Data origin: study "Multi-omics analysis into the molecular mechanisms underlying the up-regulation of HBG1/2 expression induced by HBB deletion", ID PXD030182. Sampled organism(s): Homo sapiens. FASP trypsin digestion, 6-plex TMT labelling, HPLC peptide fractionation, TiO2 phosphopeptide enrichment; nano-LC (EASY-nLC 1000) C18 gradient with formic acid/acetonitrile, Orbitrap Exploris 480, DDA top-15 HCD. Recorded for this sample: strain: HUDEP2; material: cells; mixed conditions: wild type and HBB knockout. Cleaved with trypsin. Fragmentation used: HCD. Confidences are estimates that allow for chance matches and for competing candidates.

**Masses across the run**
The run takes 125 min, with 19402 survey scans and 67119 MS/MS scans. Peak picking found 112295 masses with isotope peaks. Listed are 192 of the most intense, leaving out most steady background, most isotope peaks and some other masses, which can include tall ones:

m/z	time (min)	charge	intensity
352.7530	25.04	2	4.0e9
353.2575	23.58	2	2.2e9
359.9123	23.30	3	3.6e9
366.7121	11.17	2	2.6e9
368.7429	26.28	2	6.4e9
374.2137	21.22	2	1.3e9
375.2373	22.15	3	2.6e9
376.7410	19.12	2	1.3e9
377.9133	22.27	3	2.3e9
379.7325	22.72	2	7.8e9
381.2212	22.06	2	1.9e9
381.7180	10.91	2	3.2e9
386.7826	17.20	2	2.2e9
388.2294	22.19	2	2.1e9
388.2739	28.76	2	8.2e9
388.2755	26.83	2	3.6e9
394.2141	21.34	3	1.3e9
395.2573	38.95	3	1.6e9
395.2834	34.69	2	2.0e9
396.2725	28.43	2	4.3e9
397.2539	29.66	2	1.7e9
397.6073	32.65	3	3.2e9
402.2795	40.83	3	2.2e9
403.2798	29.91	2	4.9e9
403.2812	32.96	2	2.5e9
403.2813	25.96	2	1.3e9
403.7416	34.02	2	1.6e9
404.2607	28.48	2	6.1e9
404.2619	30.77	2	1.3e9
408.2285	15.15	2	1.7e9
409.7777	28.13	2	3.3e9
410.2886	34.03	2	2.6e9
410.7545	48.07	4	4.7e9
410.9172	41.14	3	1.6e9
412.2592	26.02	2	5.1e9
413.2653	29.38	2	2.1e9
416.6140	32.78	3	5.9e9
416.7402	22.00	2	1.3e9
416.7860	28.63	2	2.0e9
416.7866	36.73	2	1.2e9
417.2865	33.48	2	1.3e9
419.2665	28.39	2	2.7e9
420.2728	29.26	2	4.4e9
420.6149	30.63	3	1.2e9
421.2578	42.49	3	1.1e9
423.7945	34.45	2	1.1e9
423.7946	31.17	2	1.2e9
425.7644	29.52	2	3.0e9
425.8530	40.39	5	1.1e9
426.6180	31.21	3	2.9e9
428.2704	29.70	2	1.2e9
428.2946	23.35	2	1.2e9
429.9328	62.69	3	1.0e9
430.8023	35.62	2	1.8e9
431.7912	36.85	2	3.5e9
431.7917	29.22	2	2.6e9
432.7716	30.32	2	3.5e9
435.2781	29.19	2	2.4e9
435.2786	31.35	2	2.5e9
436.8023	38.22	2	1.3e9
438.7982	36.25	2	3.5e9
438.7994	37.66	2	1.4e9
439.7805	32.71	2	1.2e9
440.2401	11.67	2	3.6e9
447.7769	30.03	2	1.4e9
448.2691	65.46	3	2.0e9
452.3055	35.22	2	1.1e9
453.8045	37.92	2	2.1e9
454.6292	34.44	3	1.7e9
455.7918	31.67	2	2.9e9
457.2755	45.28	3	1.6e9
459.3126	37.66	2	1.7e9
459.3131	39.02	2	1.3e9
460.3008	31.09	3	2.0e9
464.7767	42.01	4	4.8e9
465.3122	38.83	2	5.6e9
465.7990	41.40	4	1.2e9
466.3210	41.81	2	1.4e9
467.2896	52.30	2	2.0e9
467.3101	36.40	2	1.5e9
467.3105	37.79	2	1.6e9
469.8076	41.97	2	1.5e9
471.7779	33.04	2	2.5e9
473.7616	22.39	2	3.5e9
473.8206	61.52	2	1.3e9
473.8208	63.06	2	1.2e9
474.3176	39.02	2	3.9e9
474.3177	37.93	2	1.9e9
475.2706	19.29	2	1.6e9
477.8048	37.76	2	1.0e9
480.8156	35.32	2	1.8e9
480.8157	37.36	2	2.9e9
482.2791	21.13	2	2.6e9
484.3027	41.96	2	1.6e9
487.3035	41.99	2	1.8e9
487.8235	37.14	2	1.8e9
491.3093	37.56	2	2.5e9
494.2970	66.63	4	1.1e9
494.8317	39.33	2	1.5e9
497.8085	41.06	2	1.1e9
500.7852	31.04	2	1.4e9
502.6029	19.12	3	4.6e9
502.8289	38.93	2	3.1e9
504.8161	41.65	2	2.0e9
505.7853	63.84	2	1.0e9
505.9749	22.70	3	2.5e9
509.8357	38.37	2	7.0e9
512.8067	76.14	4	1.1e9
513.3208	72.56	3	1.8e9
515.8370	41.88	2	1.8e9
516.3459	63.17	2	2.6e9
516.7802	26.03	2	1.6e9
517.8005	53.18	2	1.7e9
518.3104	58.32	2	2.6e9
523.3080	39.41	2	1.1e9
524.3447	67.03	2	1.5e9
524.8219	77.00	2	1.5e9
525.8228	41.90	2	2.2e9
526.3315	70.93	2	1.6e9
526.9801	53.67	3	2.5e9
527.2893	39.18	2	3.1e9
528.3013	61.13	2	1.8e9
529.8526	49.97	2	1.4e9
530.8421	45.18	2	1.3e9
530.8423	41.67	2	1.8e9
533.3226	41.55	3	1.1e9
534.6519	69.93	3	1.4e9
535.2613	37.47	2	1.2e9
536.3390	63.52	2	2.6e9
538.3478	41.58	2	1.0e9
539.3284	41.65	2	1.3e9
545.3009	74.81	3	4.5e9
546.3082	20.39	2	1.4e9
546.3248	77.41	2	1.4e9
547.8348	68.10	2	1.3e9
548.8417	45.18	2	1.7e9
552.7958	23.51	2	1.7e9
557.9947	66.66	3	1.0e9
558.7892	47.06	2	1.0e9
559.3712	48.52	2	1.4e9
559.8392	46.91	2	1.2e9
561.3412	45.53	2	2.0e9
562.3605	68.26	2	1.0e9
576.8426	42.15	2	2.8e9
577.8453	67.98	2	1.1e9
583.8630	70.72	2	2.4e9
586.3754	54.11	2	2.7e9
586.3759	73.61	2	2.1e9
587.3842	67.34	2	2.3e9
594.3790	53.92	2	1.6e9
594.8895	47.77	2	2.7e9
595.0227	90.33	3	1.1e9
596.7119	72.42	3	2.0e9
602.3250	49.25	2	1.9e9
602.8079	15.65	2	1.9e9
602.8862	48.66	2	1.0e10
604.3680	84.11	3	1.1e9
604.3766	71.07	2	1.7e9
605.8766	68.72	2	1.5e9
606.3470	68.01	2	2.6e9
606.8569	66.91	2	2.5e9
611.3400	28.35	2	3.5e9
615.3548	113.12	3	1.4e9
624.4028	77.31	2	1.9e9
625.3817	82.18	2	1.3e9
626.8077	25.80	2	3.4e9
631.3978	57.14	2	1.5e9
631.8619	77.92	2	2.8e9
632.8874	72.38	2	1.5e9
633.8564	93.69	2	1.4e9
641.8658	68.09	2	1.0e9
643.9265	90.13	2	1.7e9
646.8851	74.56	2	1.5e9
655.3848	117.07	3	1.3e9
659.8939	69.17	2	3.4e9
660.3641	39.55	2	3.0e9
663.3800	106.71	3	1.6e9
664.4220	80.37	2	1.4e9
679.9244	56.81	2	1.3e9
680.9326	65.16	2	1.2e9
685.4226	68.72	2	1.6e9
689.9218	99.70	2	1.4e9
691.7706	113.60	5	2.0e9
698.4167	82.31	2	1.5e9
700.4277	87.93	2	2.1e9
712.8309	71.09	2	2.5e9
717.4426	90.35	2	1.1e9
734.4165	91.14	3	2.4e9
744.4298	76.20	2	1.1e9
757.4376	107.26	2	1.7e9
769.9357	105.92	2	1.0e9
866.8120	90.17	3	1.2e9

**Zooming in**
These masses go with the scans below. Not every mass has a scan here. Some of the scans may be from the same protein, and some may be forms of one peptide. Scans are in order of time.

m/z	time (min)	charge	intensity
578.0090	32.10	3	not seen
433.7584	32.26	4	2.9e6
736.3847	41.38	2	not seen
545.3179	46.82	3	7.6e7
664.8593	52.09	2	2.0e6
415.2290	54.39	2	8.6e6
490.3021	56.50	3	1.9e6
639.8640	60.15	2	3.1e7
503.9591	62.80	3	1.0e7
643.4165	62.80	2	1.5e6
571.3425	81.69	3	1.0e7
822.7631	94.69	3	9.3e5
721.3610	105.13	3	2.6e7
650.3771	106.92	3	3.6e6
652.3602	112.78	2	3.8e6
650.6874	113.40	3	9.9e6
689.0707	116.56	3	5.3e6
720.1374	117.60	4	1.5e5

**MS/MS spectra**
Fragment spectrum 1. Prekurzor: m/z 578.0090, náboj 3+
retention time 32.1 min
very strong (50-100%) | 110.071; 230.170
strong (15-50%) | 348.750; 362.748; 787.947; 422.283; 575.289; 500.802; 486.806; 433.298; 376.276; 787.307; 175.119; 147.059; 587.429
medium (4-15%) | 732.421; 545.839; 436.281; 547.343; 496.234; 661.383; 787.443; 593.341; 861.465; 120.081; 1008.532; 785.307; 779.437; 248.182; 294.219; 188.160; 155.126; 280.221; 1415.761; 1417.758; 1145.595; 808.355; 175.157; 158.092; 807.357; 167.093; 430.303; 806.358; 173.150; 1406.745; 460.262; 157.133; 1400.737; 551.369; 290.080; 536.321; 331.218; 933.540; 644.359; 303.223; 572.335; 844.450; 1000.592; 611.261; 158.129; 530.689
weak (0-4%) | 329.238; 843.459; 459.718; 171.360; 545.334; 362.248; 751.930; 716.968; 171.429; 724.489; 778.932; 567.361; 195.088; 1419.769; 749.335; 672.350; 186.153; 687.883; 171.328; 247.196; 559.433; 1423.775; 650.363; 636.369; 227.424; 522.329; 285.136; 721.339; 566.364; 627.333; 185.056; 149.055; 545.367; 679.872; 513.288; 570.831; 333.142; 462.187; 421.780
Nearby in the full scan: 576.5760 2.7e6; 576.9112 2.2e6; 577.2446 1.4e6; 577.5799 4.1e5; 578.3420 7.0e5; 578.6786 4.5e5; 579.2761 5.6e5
Possible identities:
  [TMT6plex]-K[TMT6plex]HFEANNGK[TMT6plex] (almost certain)
From: Leucine--tRNA ligase, cytoplasmic (LARS1, Q9P2J5)
Interpreted peaks:
110.071 → Imm-H
120.081 → Imm-F
230.170 → tag ion
294.219 → b1++
362.748 → b2++
376.276 → y1
433.298 → y2
436.281 → b3++
500.802 → b4++
536.321 → b5++
547.343 → y3
559.433 → a1
572.335 → parent-NH3+++
587.429 → b1
593.341 → b6++
644.359 → y4-NH3
650.363 → b7++
661.383 → y4
724.489 → b2
732.421 → y5
843.459 → y6-H2O
861.465 → y6
1000.592 → b4
1008.532 → y7
1145.595 → y8

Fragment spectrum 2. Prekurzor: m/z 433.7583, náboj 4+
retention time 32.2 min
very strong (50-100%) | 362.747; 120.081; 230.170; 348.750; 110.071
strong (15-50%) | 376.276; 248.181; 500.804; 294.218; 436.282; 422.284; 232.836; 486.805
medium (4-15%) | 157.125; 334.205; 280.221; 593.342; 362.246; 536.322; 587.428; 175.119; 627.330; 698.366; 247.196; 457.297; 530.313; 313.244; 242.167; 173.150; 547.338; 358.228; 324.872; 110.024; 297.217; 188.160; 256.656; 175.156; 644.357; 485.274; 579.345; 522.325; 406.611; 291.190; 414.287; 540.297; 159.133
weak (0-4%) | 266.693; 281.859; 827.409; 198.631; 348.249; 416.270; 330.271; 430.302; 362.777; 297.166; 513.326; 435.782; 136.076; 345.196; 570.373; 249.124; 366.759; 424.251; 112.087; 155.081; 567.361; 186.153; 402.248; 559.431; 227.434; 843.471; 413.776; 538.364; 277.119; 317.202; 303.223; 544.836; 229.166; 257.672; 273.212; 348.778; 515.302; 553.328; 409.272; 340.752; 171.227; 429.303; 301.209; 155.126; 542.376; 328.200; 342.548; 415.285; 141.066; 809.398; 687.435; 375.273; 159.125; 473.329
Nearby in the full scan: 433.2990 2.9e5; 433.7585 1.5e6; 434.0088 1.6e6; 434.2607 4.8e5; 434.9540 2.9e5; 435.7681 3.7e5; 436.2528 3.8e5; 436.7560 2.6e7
The same neutral mass as scan 1, in a different charge state and at about the same time. Recurring here: scan 1's b1++, b2++, b3++, b4++, b5++, b6++, y1 and y3.
Possible identities:
  [TMT6plex]-K[TMT6plex]HFEANNGK[TMT6plex] (almost certain)
From: Leucine--tRNA ligase, cytoplasmic (LARS1, Q9P2J5)
Interpreted peaks:
110.071 → Imm-H
120.081 → Imm-F
230.170 → tag ion
242.167 → b2+++
249.124 → internal-FE-CO
277.119 → internal-FE
291.190 → b3+++
294.218 → b1++
334.205 → b4+++
362.747 → b2++
376.276 → y1
415.285 → y2-H2O
416.270 → y2-NH3
436.282 → b3++
500.804 → b4++
530.313 → y3-NH3
536.322 → b5++
547.338 → y3
559.431 → a1
587.428 → b1
593.342 → b6++
644.357 → y4-NH3

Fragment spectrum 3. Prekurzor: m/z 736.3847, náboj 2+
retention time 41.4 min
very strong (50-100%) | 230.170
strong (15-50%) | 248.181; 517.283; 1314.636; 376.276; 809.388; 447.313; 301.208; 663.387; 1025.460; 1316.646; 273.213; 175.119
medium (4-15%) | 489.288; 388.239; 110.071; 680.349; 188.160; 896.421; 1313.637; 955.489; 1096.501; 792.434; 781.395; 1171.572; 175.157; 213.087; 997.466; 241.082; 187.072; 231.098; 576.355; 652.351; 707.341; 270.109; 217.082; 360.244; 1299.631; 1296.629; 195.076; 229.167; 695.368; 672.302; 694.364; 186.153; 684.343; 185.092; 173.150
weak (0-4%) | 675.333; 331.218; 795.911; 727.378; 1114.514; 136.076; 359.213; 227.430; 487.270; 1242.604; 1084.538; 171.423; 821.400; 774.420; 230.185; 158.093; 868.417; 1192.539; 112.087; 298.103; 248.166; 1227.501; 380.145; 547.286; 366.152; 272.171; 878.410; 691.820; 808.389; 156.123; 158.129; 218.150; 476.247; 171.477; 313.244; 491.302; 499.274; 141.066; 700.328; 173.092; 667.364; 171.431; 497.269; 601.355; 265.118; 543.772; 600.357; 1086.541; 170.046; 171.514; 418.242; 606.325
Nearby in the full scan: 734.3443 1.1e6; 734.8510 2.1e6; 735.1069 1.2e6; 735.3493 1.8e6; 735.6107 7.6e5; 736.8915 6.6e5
Possible identities:
  [TMT6plex]-ASEYESEAK[TMT6plex] (highly likely)
From: HAUS augmin-like complex subunit 1 (HAUS1, Q96CS2)
Interpreted peaks:
136.076 → Imm-Y
230.170 → tag ion
273.213 → a1
301.208 → b1
360.244 → a2
376.276 → y1
380.145 → internal-SEY
388.239 → b2
447.313 → y2
489.288 → a3
499.274 → b3-H2O
517.283 → b3
576.355 → y3
652.351 → a4
663.387 → y4
680.349 → b4
727.378 → parent-H2O++
774.420 → y5-H2O
781.395 → a5
792.434 → y5
809.388 → b5
878.410 → b6-H2O
896.421 → b6
955.489 → y6
997.466 → a7
1025.460 → b7
1084.538 → y7
1096.501 → b8
1171.572 → y8

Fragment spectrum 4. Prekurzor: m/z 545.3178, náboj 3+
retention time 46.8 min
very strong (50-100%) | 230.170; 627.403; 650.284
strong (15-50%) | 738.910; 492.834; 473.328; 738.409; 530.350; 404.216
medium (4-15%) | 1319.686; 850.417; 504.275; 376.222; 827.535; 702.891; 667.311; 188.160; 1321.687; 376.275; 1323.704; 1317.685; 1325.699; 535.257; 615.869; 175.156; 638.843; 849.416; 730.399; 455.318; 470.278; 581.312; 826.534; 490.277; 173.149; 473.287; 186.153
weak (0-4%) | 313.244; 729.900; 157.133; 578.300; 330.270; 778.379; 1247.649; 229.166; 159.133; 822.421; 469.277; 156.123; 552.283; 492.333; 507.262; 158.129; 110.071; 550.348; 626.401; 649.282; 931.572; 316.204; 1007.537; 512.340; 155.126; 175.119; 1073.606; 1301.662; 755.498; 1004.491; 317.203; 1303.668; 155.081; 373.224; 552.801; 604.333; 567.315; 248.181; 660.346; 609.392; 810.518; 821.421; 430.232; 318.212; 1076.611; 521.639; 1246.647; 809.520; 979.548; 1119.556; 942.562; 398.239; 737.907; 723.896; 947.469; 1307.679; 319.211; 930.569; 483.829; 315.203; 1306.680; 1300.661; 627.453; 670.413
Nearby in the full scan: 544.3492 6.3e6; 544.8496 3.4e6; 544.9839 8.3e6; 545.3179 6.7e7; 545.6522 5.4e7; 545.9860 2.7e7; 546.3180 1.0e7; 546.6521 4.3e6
Possible identities:
  [+229.1629]-C[+71.0371]MDK[+229.1629]PGPK[+229.1629] (highly likely)
From: Mitochondrial import inner membrane translocase subunit Tim8 A (TIMM8A, O60220)
Interpreted peaks:
230.170 → tag ion
376.222 → a1
376.275 → y1
404.216 → b1
455.318 → y2-H2O
473.328 → y2
492.834 → y5++
504.275 → b4++
507.262 → a2
512.340 → y3-H2O
530.350 → y3
535.257 → b2
550.348 → y6++
552.801 → b5++
581.312 → b6++
604.333 → internal-MDK[+229.1629]
609.392 → y4-H2O
615.869 → y7++
627.403 → y4
650.284 → b3
979.548 → a4
1007.537 → b4

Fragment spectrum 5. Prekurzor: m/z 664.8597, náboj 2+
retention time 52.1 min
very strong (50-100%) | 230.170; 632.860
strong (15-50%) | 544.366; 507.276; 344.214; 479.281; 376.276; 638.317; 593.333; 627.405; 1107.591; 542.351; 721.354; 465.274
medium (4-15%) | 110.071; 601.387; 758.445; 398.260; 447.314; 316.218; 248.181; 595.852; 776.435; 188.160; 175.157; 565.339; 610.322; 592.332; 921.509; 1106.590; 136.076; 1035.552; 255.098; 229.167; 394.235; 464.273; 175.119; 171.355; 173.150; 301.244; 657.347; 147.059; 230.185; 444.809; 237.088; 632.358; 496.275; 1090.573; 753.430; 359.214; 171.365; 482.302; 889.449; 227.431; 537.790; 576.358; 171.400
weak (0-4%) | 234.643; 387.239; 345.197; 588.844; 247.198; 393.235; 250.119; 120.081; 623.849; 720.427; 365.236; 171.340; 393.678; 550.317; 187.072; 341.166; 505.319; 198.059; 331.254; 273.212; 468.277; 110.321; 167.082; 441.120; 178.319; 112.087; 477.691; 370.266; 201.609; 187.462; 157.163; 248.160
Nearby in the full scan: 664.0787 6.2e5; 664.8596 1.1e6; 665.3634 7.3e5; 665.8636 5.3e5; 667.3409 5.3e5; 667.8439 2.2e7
Possible identities:
  [TMT6plex]-NYMM[Oxidation]PAK[TMT6plex] (highly likely)
From: Leucine--tRNA ligase, cytoplasmic (LARS1, Q9P2J5)
Interpreted peaks:
136.076 → Imm-Y
230.170 → tag ion
316.218 → a1
344.214 → b1
376.276 → y1
447.314 → y2
479.281 → a2
507.276 → b2
544.366 → y3
610.322 → a3
627.405 → y4-CH4SO
632.860 → parent-CH4SO++
638.317 → b3
721.354 → b4-CH4SO
758.445 → y5-CH4SO
889.449 → b6-CH4SO
921.509 → y6-CH4SO

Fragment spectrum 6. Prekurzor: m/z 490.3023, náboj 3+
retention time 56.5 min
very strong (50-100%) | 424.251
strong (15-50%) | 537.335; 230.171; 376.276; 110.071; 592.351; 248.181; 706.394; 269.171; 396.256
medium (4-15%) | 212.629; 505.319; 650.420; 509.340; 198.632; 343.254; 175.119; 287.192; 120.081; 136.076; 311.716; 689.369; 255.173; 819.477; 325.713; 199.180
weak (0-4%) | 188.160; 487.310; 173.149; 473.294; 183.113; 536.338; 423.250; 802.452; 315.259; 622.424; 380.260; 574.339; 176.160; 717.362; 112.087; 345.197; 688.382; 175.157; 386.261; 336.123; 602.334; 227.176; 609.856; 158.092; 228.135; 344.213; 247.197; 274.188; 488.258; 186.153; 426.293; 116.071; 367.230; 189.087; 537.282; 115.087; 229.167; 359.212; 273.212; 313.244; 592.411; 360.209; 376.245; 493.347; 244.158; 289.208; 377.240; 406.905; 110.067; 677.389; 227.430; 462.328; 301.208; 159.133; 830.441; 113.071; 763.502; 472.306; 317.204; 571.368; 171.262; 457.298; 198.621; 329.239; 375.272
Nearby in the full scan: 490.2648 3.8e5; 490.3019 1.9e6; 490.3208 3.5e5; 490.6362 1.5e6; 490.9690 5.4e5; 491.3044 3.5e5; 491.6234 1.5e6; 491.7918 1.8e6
Possible identities:
  [TMT6plex]-GHLLLNSEK[TMT6plex] (almost certain)
From: Leucine--tRNA ligase, cytoplasmic (LARS1, Q9P2J5)
Interpreted peaks:
110.071 → Imm-H
199.180 → internal-LL-CO
212.629 → b2++
227.176 → internal-LL
228.135 → internal-LN
230.171 → tag ion
244.158 → y2-H2O++
269.171 → b3++
287.192 → b1
325.713 → b4++
376.276 → y1
396.256 → a2
424.251 → b2
487.310 → y2-H2O
505.319 → y2
509.340 → a3
537.335 → b3
574.339 → y3-H2O
592.351 → y3
622.424 → a4
650.420 → b4
688.382 → y4-H2O
689.369 → y4-NH3
706.394 → y4
763.502 → b5
802.452 → y5-NH3
819.477 → y5

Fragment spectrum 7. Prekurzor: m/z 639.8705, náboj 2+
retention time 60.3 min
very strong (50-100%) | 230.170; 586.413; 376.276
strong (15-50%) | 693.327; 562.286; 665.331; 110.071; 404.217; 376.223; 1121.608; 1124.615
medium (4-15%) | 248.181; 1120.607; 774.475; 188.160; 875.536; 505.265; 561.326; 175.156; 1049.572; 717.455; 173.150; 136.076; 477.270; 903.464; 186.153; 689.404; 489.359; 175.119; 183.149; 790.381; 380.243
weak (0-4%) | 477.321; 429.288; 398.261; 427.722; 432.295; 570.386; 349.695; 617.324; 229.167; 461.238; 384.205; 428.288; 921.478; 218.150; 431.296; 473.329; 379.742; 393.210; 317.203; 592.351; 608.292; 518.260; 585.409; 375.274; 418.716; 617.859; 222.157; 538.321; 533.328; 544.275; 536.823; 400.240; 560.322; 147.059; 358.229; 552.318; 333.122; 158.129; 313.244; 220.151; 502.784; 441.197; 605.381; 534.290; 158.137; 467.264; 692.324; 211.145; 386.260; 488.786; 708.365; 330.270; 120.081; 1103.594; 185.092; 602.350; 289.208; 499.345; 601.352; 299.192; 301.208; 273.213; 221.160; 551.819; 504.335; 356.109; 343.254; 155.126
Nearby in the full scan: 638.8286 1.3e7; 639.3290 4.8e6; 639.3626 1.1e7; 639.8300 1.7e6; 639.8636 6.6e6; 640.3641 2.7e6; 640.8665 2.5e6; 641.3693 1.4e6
Possible identities:
  [+229.1629]-C[+71.0371]TGMPIK[+229.1629] (highly likely)
From: Leucine--tRNA ligase, cytoplasmic (LARS1, Q9P2J5)
Interpreted peaks:
183.149 → internal-PI-CO
211.145 → internal-PI
230.170 → tag ion
376.223 → a1
376.276 → y1
404.217 → b1
477.270 → a2
489.359 → y2
505.265 → b2
534.290 → a3
544.275 → b3-H2O
562.286 → b3
586.413 → y3
665.331 → a4
693.327 → b4
717.455 → y4
774.475 → y5
790.381 → b5
903.464 → b6

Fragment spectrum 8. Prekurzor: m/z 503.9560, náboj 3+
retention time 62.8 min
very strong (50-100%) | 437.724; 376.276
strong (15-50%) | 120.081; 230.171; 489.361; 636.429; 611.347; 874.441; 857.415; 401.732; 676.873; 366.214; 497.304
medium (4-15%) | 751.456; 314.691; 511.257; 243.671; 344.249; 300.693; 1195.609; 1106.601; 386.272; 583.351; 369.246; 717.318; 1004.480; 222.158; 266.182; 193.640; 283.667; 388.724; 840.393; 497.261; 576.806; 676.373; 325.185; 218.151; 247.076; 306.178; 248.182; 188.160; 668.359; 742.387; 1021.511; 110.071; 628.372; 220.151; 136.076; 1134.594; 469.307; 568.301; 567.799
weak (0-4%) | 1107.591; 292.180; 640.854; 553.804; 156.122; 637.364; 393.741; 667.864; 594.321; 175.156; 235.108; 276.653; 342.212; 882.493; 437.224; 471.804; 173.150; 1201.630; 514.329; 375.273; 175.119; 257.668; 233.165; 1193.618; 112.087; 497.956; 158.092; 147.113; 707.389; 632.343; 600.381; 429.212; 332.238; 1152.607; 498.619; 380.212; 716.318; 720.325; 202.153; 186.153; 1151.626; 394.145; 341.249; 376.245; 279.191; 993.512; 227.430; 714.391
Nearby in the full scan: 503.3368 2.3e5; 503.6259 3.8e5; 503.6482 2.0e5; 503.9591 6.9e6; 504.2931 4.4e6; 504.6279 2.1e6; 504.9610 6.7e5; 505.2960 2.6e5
Possible identities:
  [TMT6plex]-RQNMDFLK[TMT6plex] (highly likely)
From: HAUS augmin-like complex subunit 1 (HAUS1, Q96CS2)
Interpreted peaks:
112.087 → Imm-R-NH3
120.081 → Imm-F
193.640 → b1++
230.171 → tag ion
247.076 → internal-MD
257.668 → b2++
306.178 → b3-NH3++
314.691 → b3++
376.276 → y1
380.212 → b4++
386.272 → b1
394.145 → internal-MDF
429.212 → b5-NH3++
437.724 → b5++
489.361 → y2
497.304 → b2-NH3
497.956 → parent-H2O+++
511.257 → b6++
514.329 → b2
553.804 → y7-H2O++
567.799 → b7++
568.301 → b7++ iso1
600.381 → a3
611.347 → b3-NH3
628.372 → b3
636.429 → y3
742.387 → b4-NH3
751.456 → y4
857.415 → b5-NH3
874.441 → b5
882.493 → y5
993.512 → a6
1004.480 → b6-NH3
1021.511 → b6
1106.601 → a7
1134.594 → b7

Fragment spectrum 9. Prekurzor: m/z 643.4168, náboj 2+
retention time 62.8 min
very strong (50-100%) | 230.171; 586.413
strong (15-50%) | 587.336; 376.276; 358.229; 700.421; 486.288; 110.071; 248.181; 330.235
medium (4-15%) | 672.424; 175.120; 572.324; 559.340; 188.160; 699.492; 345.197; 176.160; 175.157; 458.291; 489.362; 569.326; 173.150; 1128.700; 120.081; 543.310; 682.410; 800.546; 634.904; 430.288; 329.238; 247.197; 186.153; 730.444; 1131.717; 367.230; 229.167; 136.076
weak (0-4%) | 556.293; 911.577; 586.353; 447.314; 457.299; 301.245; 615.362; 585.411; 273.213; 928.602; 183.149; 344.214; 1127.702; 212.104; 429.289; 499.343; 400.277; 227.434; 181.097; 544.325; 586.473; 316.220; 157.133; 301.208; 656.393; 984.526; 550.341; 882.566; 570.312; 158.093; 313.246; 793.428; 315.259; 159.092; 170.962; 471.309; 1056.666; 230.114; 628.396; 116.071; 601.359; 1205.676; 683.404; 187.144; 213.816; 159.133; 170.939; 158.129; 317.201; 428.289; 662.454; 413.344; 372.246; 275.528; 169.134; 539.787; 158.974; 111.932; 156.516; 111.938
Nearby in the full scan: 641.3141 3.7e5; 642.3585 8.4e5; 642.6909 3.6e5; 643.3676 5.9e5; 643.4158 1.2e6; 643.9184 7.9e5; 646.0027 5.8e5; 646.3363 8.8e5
Possible identities:
  [TMT6plex]-QQTIPLK[TMT6plex] (almost certain)
From: HAUS augmin-like complex subunit 1 (HAUS1, Q96CS2)
Interpreted peaks:
212.104 → internal-QT-H2O
230.114 → internal-QT
230.171 → tag ion
330.235 → a1
358.229 → b1
376.276 → y1
458.291 → a2
486.288 → b2
489.362 → y2
559.340 → a3
569.326 → b3-H2O
570.312 → b3-NH3
586.413 → y3
587.336 → b3
634.904 → parent-NH3++
672.424 → a4
682.410 → b4-H2O
699.492 → y4
700.421 → b4
800.546 → y5
911.577 → y6-NH3
928.602 → y6

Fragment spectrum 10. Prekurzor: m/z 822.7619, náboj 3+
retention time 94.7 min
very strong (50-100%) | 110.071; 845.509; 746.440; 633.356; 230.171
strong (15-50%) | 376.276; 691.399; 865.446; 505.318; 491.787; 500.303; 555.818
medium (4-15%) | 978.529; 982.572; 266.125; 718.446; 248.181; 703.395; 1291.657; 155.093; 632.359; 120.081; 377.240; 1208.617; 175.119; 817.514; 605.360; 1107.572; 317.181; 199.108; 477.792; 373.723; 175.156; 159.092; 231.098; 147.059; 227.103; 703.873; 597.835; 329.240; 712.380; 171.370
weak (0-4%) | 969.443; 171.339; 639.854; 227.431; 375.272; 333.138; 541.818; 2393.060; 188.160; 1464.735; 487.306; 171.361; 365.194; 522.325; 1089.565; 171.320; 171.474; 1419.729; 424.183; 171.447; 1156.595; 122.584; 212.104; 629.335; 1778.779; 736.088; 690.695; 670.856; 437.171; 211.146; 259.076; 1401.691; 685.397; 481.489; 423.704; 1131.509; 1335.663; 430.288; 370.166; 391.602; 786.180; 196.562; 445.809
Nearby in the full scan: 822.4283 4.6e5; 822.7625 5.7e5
Possible identities:
  [+229.1629]-FQQLVHQM[+15.9949]TELC[+71.0371]WEK[+229.1629] as its M+1 isotope (highly likely)
From: Mitochondrial import inner membrane translocase subunit Tim8 A (TIMM8A, O60220)
Interpreted peaks:
110.071 → Imm-H
120.081 → Imm-F
159.092 → Imm-W
230.171 → tag ion
231.098 → internal-TE
266.125 → internal-HQ
365.194 → internal-VHQ
376.276 → y1
377.240 → b1
487.306 → y2-H2O
491.787 → b6++
505.318 → y2
555.818 → b7++
605.360 → a3
629.335 → b8++
633.356 → b3
670.856 → b9-H2O++
691.399 → y3
718.446 → a4
746.440 → b4
817.514 → a5
845.509 → b5
865.446 → y4
978.529 → y5
982.572 → b6
1089.565 → y6-H2O
1107.572 → y6
1208.617 → y7
1291.657 → y8-CH4SO

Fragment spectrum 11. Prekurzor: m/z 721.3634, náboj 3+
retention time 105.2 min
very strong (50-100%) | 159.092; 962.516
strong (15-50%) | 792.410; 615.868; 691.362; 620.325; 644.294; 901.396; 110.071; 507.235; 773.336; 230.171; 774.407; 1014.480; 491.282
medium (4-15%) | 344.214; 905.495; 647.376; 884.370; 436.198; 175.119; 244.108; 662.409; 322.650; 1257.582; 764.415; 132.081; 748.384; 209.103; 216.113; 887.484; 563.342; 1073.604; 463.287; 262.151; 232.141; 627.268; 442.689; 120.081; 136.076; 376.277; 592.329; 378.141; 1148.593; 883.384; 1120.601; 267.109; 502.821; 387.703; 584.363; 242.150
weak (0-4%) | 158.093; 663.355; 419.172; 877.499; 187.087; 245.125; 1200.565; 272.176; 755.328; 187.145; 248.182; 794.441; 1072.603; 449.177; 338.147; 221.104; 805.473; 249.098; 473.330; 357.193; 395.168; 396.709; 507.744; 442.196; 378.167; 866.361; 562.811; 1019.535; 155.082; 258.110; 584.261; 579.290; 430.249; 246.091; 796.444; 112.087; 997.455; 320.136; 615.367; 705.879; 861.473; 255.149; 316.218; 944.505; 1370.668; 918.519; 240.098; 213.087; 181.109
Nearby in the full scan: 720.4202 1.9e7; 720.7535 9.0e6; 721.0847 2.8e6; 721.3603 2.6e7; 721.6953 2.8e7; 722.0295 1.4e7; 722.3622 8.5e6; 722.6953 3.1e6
Possible identities:
  [+229.1629]-NFEATLGWLQEHAC[+71.0371]SR (highly likely)
From: Leucine--tRNA ligase, cytoplasmic (LARS1, Q9P2J5)
Interpreted peaks:
110.071 → Imm-H
112.087 → Imm-R-NH3
120.081 → Imm-F
158.093 → y1-NH3
159.092 → Imm-W
175.119 → y1
181.109 → internal-HA-CO
209.103 → internal-HA
216.113 → internal-GW-CO
230.171 → tag ion
240.098 → internal-QE-H2O
242.150 → internal-LQ
244.108 → internal-GW
245.125 → y2-NH3
246.091 → internal-AC[+71.0371]
249.098 → internal-EH-H2O
258.110 → internal-QE
262.151 → y2
267.109 → internal-EH
316.218 → a1
320.136 → internal-EHA-H2O
322.650 → y5++
338.147 → internal-EHA
344.214 → b1
357.193 → internal-LGW
378.167 → y6-H2O++
395.168 → internal-QEH
419.172 → y3-NH3
436.198 → y3
442.196 → y7-H2O++
442.689 → y7-NH3++
463.287 → a2
491.282 → b2
507.235 → y4
507.744 → y8++
592.329 → a3
620.325 → b3
627.268 → y5-NH3
644.294 → y5
691.362 → b4
755.328 → y6-H2O
764.415 → a5
773.336 → y6
792.410 → b5
877.499 → a6
883.384 → y7-H2O
884.370 → y7-NH3
887.484 → b6-H2O
901.396 → y7
905.495 → b6
944.505 → b7-H2O
962.516 → b7
997.455 → y8-NH3
1014.480 → y8
1120.601 → a8
1148.593 → b8
1200.565 → y9
1257.582 → y10
1370.668 → y11

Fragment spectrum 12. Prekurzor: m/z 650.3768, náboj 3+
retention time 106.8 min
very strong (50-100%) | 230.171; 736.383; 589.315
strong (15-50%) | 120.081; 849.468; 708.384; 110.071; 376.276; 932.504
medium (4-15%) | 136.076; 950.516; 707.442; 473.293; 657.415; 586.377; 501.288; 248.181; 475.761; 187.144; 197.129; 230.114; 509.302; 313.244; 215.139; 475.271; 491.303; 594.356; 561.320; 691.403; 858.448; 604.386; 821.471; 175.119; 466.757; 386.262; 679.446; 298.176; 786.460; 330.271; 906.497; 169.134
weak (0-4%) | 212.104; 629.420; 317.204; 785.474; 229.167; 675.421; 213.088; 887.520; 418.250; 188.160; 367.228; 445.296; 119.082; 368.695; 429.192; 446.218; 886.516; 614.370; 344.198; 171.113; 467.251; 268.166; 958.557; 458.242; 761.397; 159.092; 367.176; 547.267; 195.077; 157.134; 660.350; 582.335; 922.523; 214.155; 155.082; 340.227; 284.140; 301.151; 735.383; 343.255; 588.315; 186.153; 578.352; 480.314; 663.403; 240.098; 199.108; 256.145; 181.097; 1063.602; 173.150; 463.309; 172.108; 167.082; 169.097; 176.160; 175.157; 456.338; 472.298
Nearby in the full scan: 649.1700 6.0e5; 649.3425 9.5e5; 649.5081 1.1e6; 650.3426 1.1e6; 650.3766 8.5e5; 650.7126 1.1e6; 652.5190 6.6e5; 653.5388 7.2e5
Possible identities: not identified

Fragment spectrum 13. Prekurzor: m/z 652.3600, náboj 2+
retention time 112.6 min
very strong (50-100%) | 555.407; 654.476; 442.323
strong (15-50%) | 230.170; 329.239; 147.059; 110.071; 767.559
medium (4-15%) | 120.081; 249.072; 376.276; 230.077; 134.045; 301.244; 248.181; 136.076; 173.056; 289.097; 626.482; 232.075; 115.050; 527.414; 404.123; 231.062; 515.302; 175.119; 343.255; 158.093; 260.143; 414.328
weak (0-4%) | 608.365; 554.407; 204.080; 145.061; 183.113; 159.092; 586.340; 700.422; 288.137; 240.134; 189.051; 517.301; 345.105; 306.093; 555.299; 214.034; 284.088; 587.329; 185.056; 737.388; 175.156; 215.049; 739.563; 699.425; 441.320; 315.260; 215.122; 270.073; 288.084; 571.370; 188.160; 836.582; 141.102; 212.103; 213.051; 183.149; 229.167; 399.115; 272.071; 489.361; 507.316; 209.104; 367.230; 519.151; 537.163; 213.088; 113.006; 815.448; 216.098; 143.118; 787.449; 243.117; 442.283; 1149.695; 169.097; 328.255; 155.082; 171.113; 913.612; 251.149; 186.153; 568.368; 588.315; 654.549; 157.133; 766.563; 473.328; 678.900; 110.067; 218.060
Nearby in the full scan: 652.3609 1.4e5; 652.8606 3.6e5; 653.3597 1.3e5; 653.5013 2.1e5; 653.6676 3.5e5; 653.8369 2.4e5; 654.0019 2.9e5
Possible identities:
  [+229.1629]-VLLVLC[+71.0371]GGDD (highly likely)
From: Annexin A4 (ANXA4, P09525)
Interpreted peaks:
115.050 → internal-GG
134.045 → y1
145.061 → internal-GD-CO
173.056 → internal-GD
204.080 → internal-C[+71.0371]G-CO
230.077 → internal-GGD
230.170 → tag ion
231.062 → y2-H2O
232.075 → internal-C[+71.0371]G
249.072 → y2
260.143 → internal-LC[+71.0371]-CO
288.084 → y3-H2O
288.137 → internal-LC[+71.0371]
289.097 → internal-C[+71.0371]GG
301.244 → a1
306.093 → y3
329.239 → b1
345.105 → y4-H2O
404.123 → internal-C[+71.0371]GGD
414.328 → a2
442.323 → b2
519.151 → y5-H2O
527.414 → a3
537.163 → y5
555.407 → b3
626.482 → a4
654.476 → b4
739.563 → a5
767.559 → b5

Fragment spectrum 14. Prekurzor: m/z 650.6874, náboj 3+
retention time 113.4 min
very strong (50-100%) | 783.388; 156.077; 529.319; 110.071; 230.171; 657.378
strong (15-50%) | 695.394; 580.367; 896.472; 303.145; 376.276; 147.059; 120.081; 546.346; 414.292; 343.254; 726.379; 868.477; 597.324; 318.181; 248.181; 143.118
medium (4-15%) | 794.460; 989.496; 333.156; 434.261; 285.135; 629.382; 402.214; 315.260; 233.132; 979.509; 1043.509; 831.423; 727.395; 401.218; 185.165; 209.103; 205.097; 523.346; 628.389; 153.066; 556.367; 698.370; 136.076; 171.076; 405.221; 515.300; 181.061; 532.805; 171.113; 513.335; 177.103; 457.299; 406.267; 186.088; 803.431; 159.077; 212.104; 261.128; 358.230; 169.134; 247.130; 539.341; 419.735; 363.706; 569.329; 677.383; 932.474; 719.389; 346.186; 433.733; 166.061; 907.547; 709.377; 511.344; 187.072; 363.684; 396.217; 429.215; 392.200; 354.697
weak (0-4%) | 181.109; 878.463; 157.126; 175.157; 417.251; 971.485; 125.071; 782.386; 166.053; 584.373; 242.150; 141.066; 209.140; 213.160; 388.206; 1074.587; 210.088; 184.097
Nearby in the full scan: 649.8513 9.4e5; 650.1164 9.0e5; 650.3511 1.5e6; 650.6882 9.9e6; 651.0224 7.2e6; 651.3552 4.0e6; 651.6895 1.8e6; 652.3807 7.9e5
Possible identities:
  [TMT6plex]-GFYEGIM[Oxidation]LVDGFK[TMT6plex] (almost certain)
From: Leucine--tRNA ligase, cytoplasmic (LARS1, Q9P2J5)
Interpreted peaks:
120.081 → Imm-F
136.076 → Imm-Y
230.171 → tag ion
376.276 → y1
406.267 → a2
434.261 → b2
523.346 → y2
569.329 → a3
580.367 → y3
597.324 → b3
677.383 → y4-H2O
695.394 → y4
783.388 → b5
794.460 → y5
868.477 → a6
878.463 → b6-H2O
896.472 → b6
907.547 → y6
979.509 → b7-CH4SO
1043.509 → b7

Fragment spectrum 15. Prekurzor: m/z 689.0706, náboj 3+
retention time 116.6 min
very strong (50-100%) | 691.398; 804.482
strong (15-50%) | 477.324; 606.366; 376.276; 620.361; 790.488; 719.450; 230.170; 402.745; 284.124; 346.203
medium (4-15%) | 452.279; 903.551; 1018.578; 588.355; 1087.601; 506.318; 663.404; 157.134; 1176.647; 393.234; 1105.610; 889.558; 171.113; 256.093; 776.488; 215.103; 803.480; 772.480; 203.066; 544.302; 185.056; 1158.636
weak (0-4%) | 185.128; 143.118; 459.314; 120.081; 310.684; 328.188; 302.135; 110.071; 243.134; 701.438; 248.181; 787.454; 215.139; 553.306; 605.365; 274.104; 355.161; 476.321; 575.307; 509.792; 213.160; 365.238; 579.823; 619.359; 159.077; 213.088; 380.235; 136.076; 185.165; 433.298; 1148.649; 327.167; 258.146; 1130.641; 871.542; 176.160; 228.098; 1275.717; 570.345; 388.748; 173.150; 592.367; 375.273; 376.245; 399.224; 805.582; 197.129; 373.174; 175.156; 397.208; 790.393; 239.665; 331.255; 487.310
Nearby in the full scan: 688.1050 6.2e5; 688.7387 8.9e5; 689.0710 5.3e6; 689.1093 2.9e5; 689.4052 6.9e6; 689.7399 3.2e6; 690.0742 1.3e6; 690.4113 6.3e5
Possible identities:
  [TMT6plex]-YLNALVDSAVALETK[TMT6plex] (almost certain)
From: HAUS augmin-like complex subunit 1 (HAUS1, Q96CS2)
Interpreted peaks:
136.076 → Imm-Y
143.118 → internal-AV-CO
157.134 → internal-AL-CO
159.077 → internal-SA
171.113 → internal-AV
185.056 → internal-DS-H2O
185.128 → internal-AL
185.165 → internal-LV-CO
203.066 → internal-DS
213.160 → internal-LV
215.103 → internal-VD
215.139 → internal-LE-CO
230.170 → tag ion
243.134 → internal-LE
256.093 → internal-DSA-H2O
258.146 → internal-SAV
274.104 → internal-DSA
284.124 → internal-VDS-H2O
302.135 → internal-VDS
328.188 → internal-LVD
365.238 → a1
373.174 → internal-VDSA
376.276 → y1
393.234 → b1
399.224 → internal-ALVD
459.314 → y2-H2O
477.324 → y2
506.318 → b2
588.355 → y3-H2O
592.367 → a3
606.366 → y3
620.361 → b3
663.404 → a4
691.398 → b4
701.438 → y4-H2O
719.450 → y4
772.480 → y5-H2O
776.488 → a5
787.454 → b5-NH3
790.488 → y5
804.482 → b5
871.542 → y6-H2O
889.558 → y6
903.551 → b6
1018.578 → b7
1087.601 → b8-H2O
1105.610 → b8
1148.649 → a9
1158.636 → b9-H2O
1176.647 → b9
1275.717 → b10

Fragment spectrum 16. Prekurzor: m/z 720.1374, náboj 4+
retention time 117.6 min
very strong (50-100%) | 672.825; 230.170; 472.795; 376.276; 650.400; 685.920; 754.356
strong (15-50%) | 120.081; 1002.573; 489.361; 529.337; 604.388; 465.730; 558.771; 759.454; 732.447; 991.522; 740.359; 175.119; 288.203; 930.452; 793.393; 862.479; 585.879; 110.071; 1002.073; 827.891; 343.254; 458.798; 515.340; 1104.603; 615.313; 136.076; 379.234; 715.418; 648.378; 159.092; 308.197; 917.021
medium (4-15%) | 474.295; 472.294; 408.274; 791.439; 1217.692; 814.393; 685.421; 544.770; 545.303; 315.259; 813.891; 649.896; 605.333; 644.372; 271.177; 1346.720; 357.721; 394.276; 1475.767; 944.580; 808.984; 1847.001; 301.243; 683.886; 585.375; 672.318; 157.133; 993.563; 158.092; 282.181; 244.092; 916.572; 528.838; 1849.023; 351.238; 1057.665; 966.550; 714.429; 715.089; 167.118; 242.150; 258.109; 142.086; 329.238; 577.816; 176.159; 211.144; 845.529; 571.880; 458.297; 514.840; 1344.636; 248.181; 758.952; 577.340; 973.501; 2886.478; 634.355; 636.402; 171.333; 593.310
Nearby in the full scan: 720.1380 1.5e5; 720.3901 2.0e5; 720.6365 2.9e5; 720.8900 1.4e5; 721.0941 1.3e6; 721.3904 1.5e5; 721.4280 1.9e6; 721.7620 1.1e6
Possible identities:
  [TMT6plex]-FSEAEHWLDYFPPLAIQDLK[TMT6plex] (almost certain)
From: Leucine--tRNA ligase, cytoplasmic (LARS1, Q9P2J5)
Interpreted peaks:
110.071 → Imm-H
120.081 → Imm-F
136.076 → Imm-Y
159.092 → Imm-W
230.170 → tag ion
282.181 → internal-PLA
308.197 → internal-PPL
357.721 → y4-H2O++
376.276 → y1
379.234 → internal-PPLA
465.730 → b6++
489.361 → y2
558.771 → b7++
593.310 → b3
604.388 → y3
615.313 → b8++
672.825 → b9++
685.920 → y10++
714.429 → y4-H2O
715.418 → y4-NH3
732.447 → y4
754.356 → b10++
793.393 → b5
827.891 → b11++
845.529 → y5
916.572 → y6
930.452 → b6
1344.636 → b9
Probable second peptide in the scan: [TMT6plex]-VK[TMT6plex]EEIIEAFVQELR (3+), giving y1 175.119, y2 288.203, y4 545.303, y5 644.372, y6 791.439, y7 862.479, b4 944.580, y8 991.522, b5 1057.665, y9 1104.603, y10 1217.692, y12 1475.767

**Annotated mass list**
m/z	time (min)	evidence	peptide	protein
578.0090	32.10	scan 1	[TMT6plex]-K[TMT6plex]HFEANNGK[TMT6plex]	LARS1
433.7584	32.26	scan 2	[TMT6plex]-K[TMT6plex]HFEANNGK[TMT6plex]	LARS1
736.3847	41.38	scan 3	[TMT6plex]-ASEYESEAK[TMT6plex]	HAUS1
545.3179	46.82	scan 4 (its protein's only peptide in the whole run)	[+229.1629]-C[+71.0371]MDK[+229.1629]PGPK[+229.1629]	TIMM8A (rests on one peptide)
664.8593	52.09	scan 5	[TMT6plex]-NYMM[Oxidation]PAK[TMT6plex]	LARS1
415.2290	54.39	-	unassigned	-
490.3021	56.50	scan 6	[TMT6plex]-GHLLLNSEK[TMT6plex]	LARS1
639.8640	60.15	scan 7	[+229.1629]-C[+71.0371]TGMPIK[+229.1629]	LARS1
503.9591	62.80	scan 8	[TMT6plex]-RQNMDFLK[TMT6plex]	HAUS1
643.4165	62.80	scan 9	[TMT6plex]-QQTIPLK[TMT6plex]	HAUS1
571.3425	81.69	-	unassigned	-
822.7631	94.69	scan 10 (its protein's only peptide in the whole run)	[+229.1629]-FQQLVHQM[+15.9949]TELC[+71.0371]WEK[+229.1629] as its M+1 isotope	TIMM8A (rests on one peptide)
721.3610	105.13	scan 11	[+229.1629]-NFEATLGWLQEHAC[+71.0371]SR	LARS1
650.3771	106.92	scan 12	unassigned	-
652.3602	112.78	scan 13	[+229.1629]-VLLVLC[+71.0371]GGDD	ANXA4
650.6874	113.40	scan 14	[TMT6plex]-GFYEGIM[Oxidation]LVDGFK[TMT6plex]	LARS1
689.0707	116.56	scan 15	[TMT6plex]-YLNALVDSAVALETK[TMT6plex]	HAUS1
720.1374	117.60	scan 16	[TMT6plex]-FSEAEHWLDYFPPLAIQDLK[TMT6plex]	LARS1

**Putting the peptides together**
- Scans 1, 2, 5, 6, 7, 11, 14 and 16: 7 peptides of Leucine--tRNA ligase, cytoplasmic (LARS1, Q9P2J5). These scans cover residues 92-98, 174-193, 471-483, 560-575, 708-716, 915-921 and 957-965 of its 1176 residues.
- Scans 3, 8, 9 and 15: 4 peptides of HAUS augmin-like complex subunit 1 (HAUS1, Q96CS2). These scans cover residues 62-70, 94-108, 179-186 and 229-235 of its 278 residues.
- Scans 4 and 10: 2 peptides of Mitochondrial import inner membrane translocase subunit Tim8 A (TIMM8A, O60220). These scans cover residues 32-54 of its 97 residues.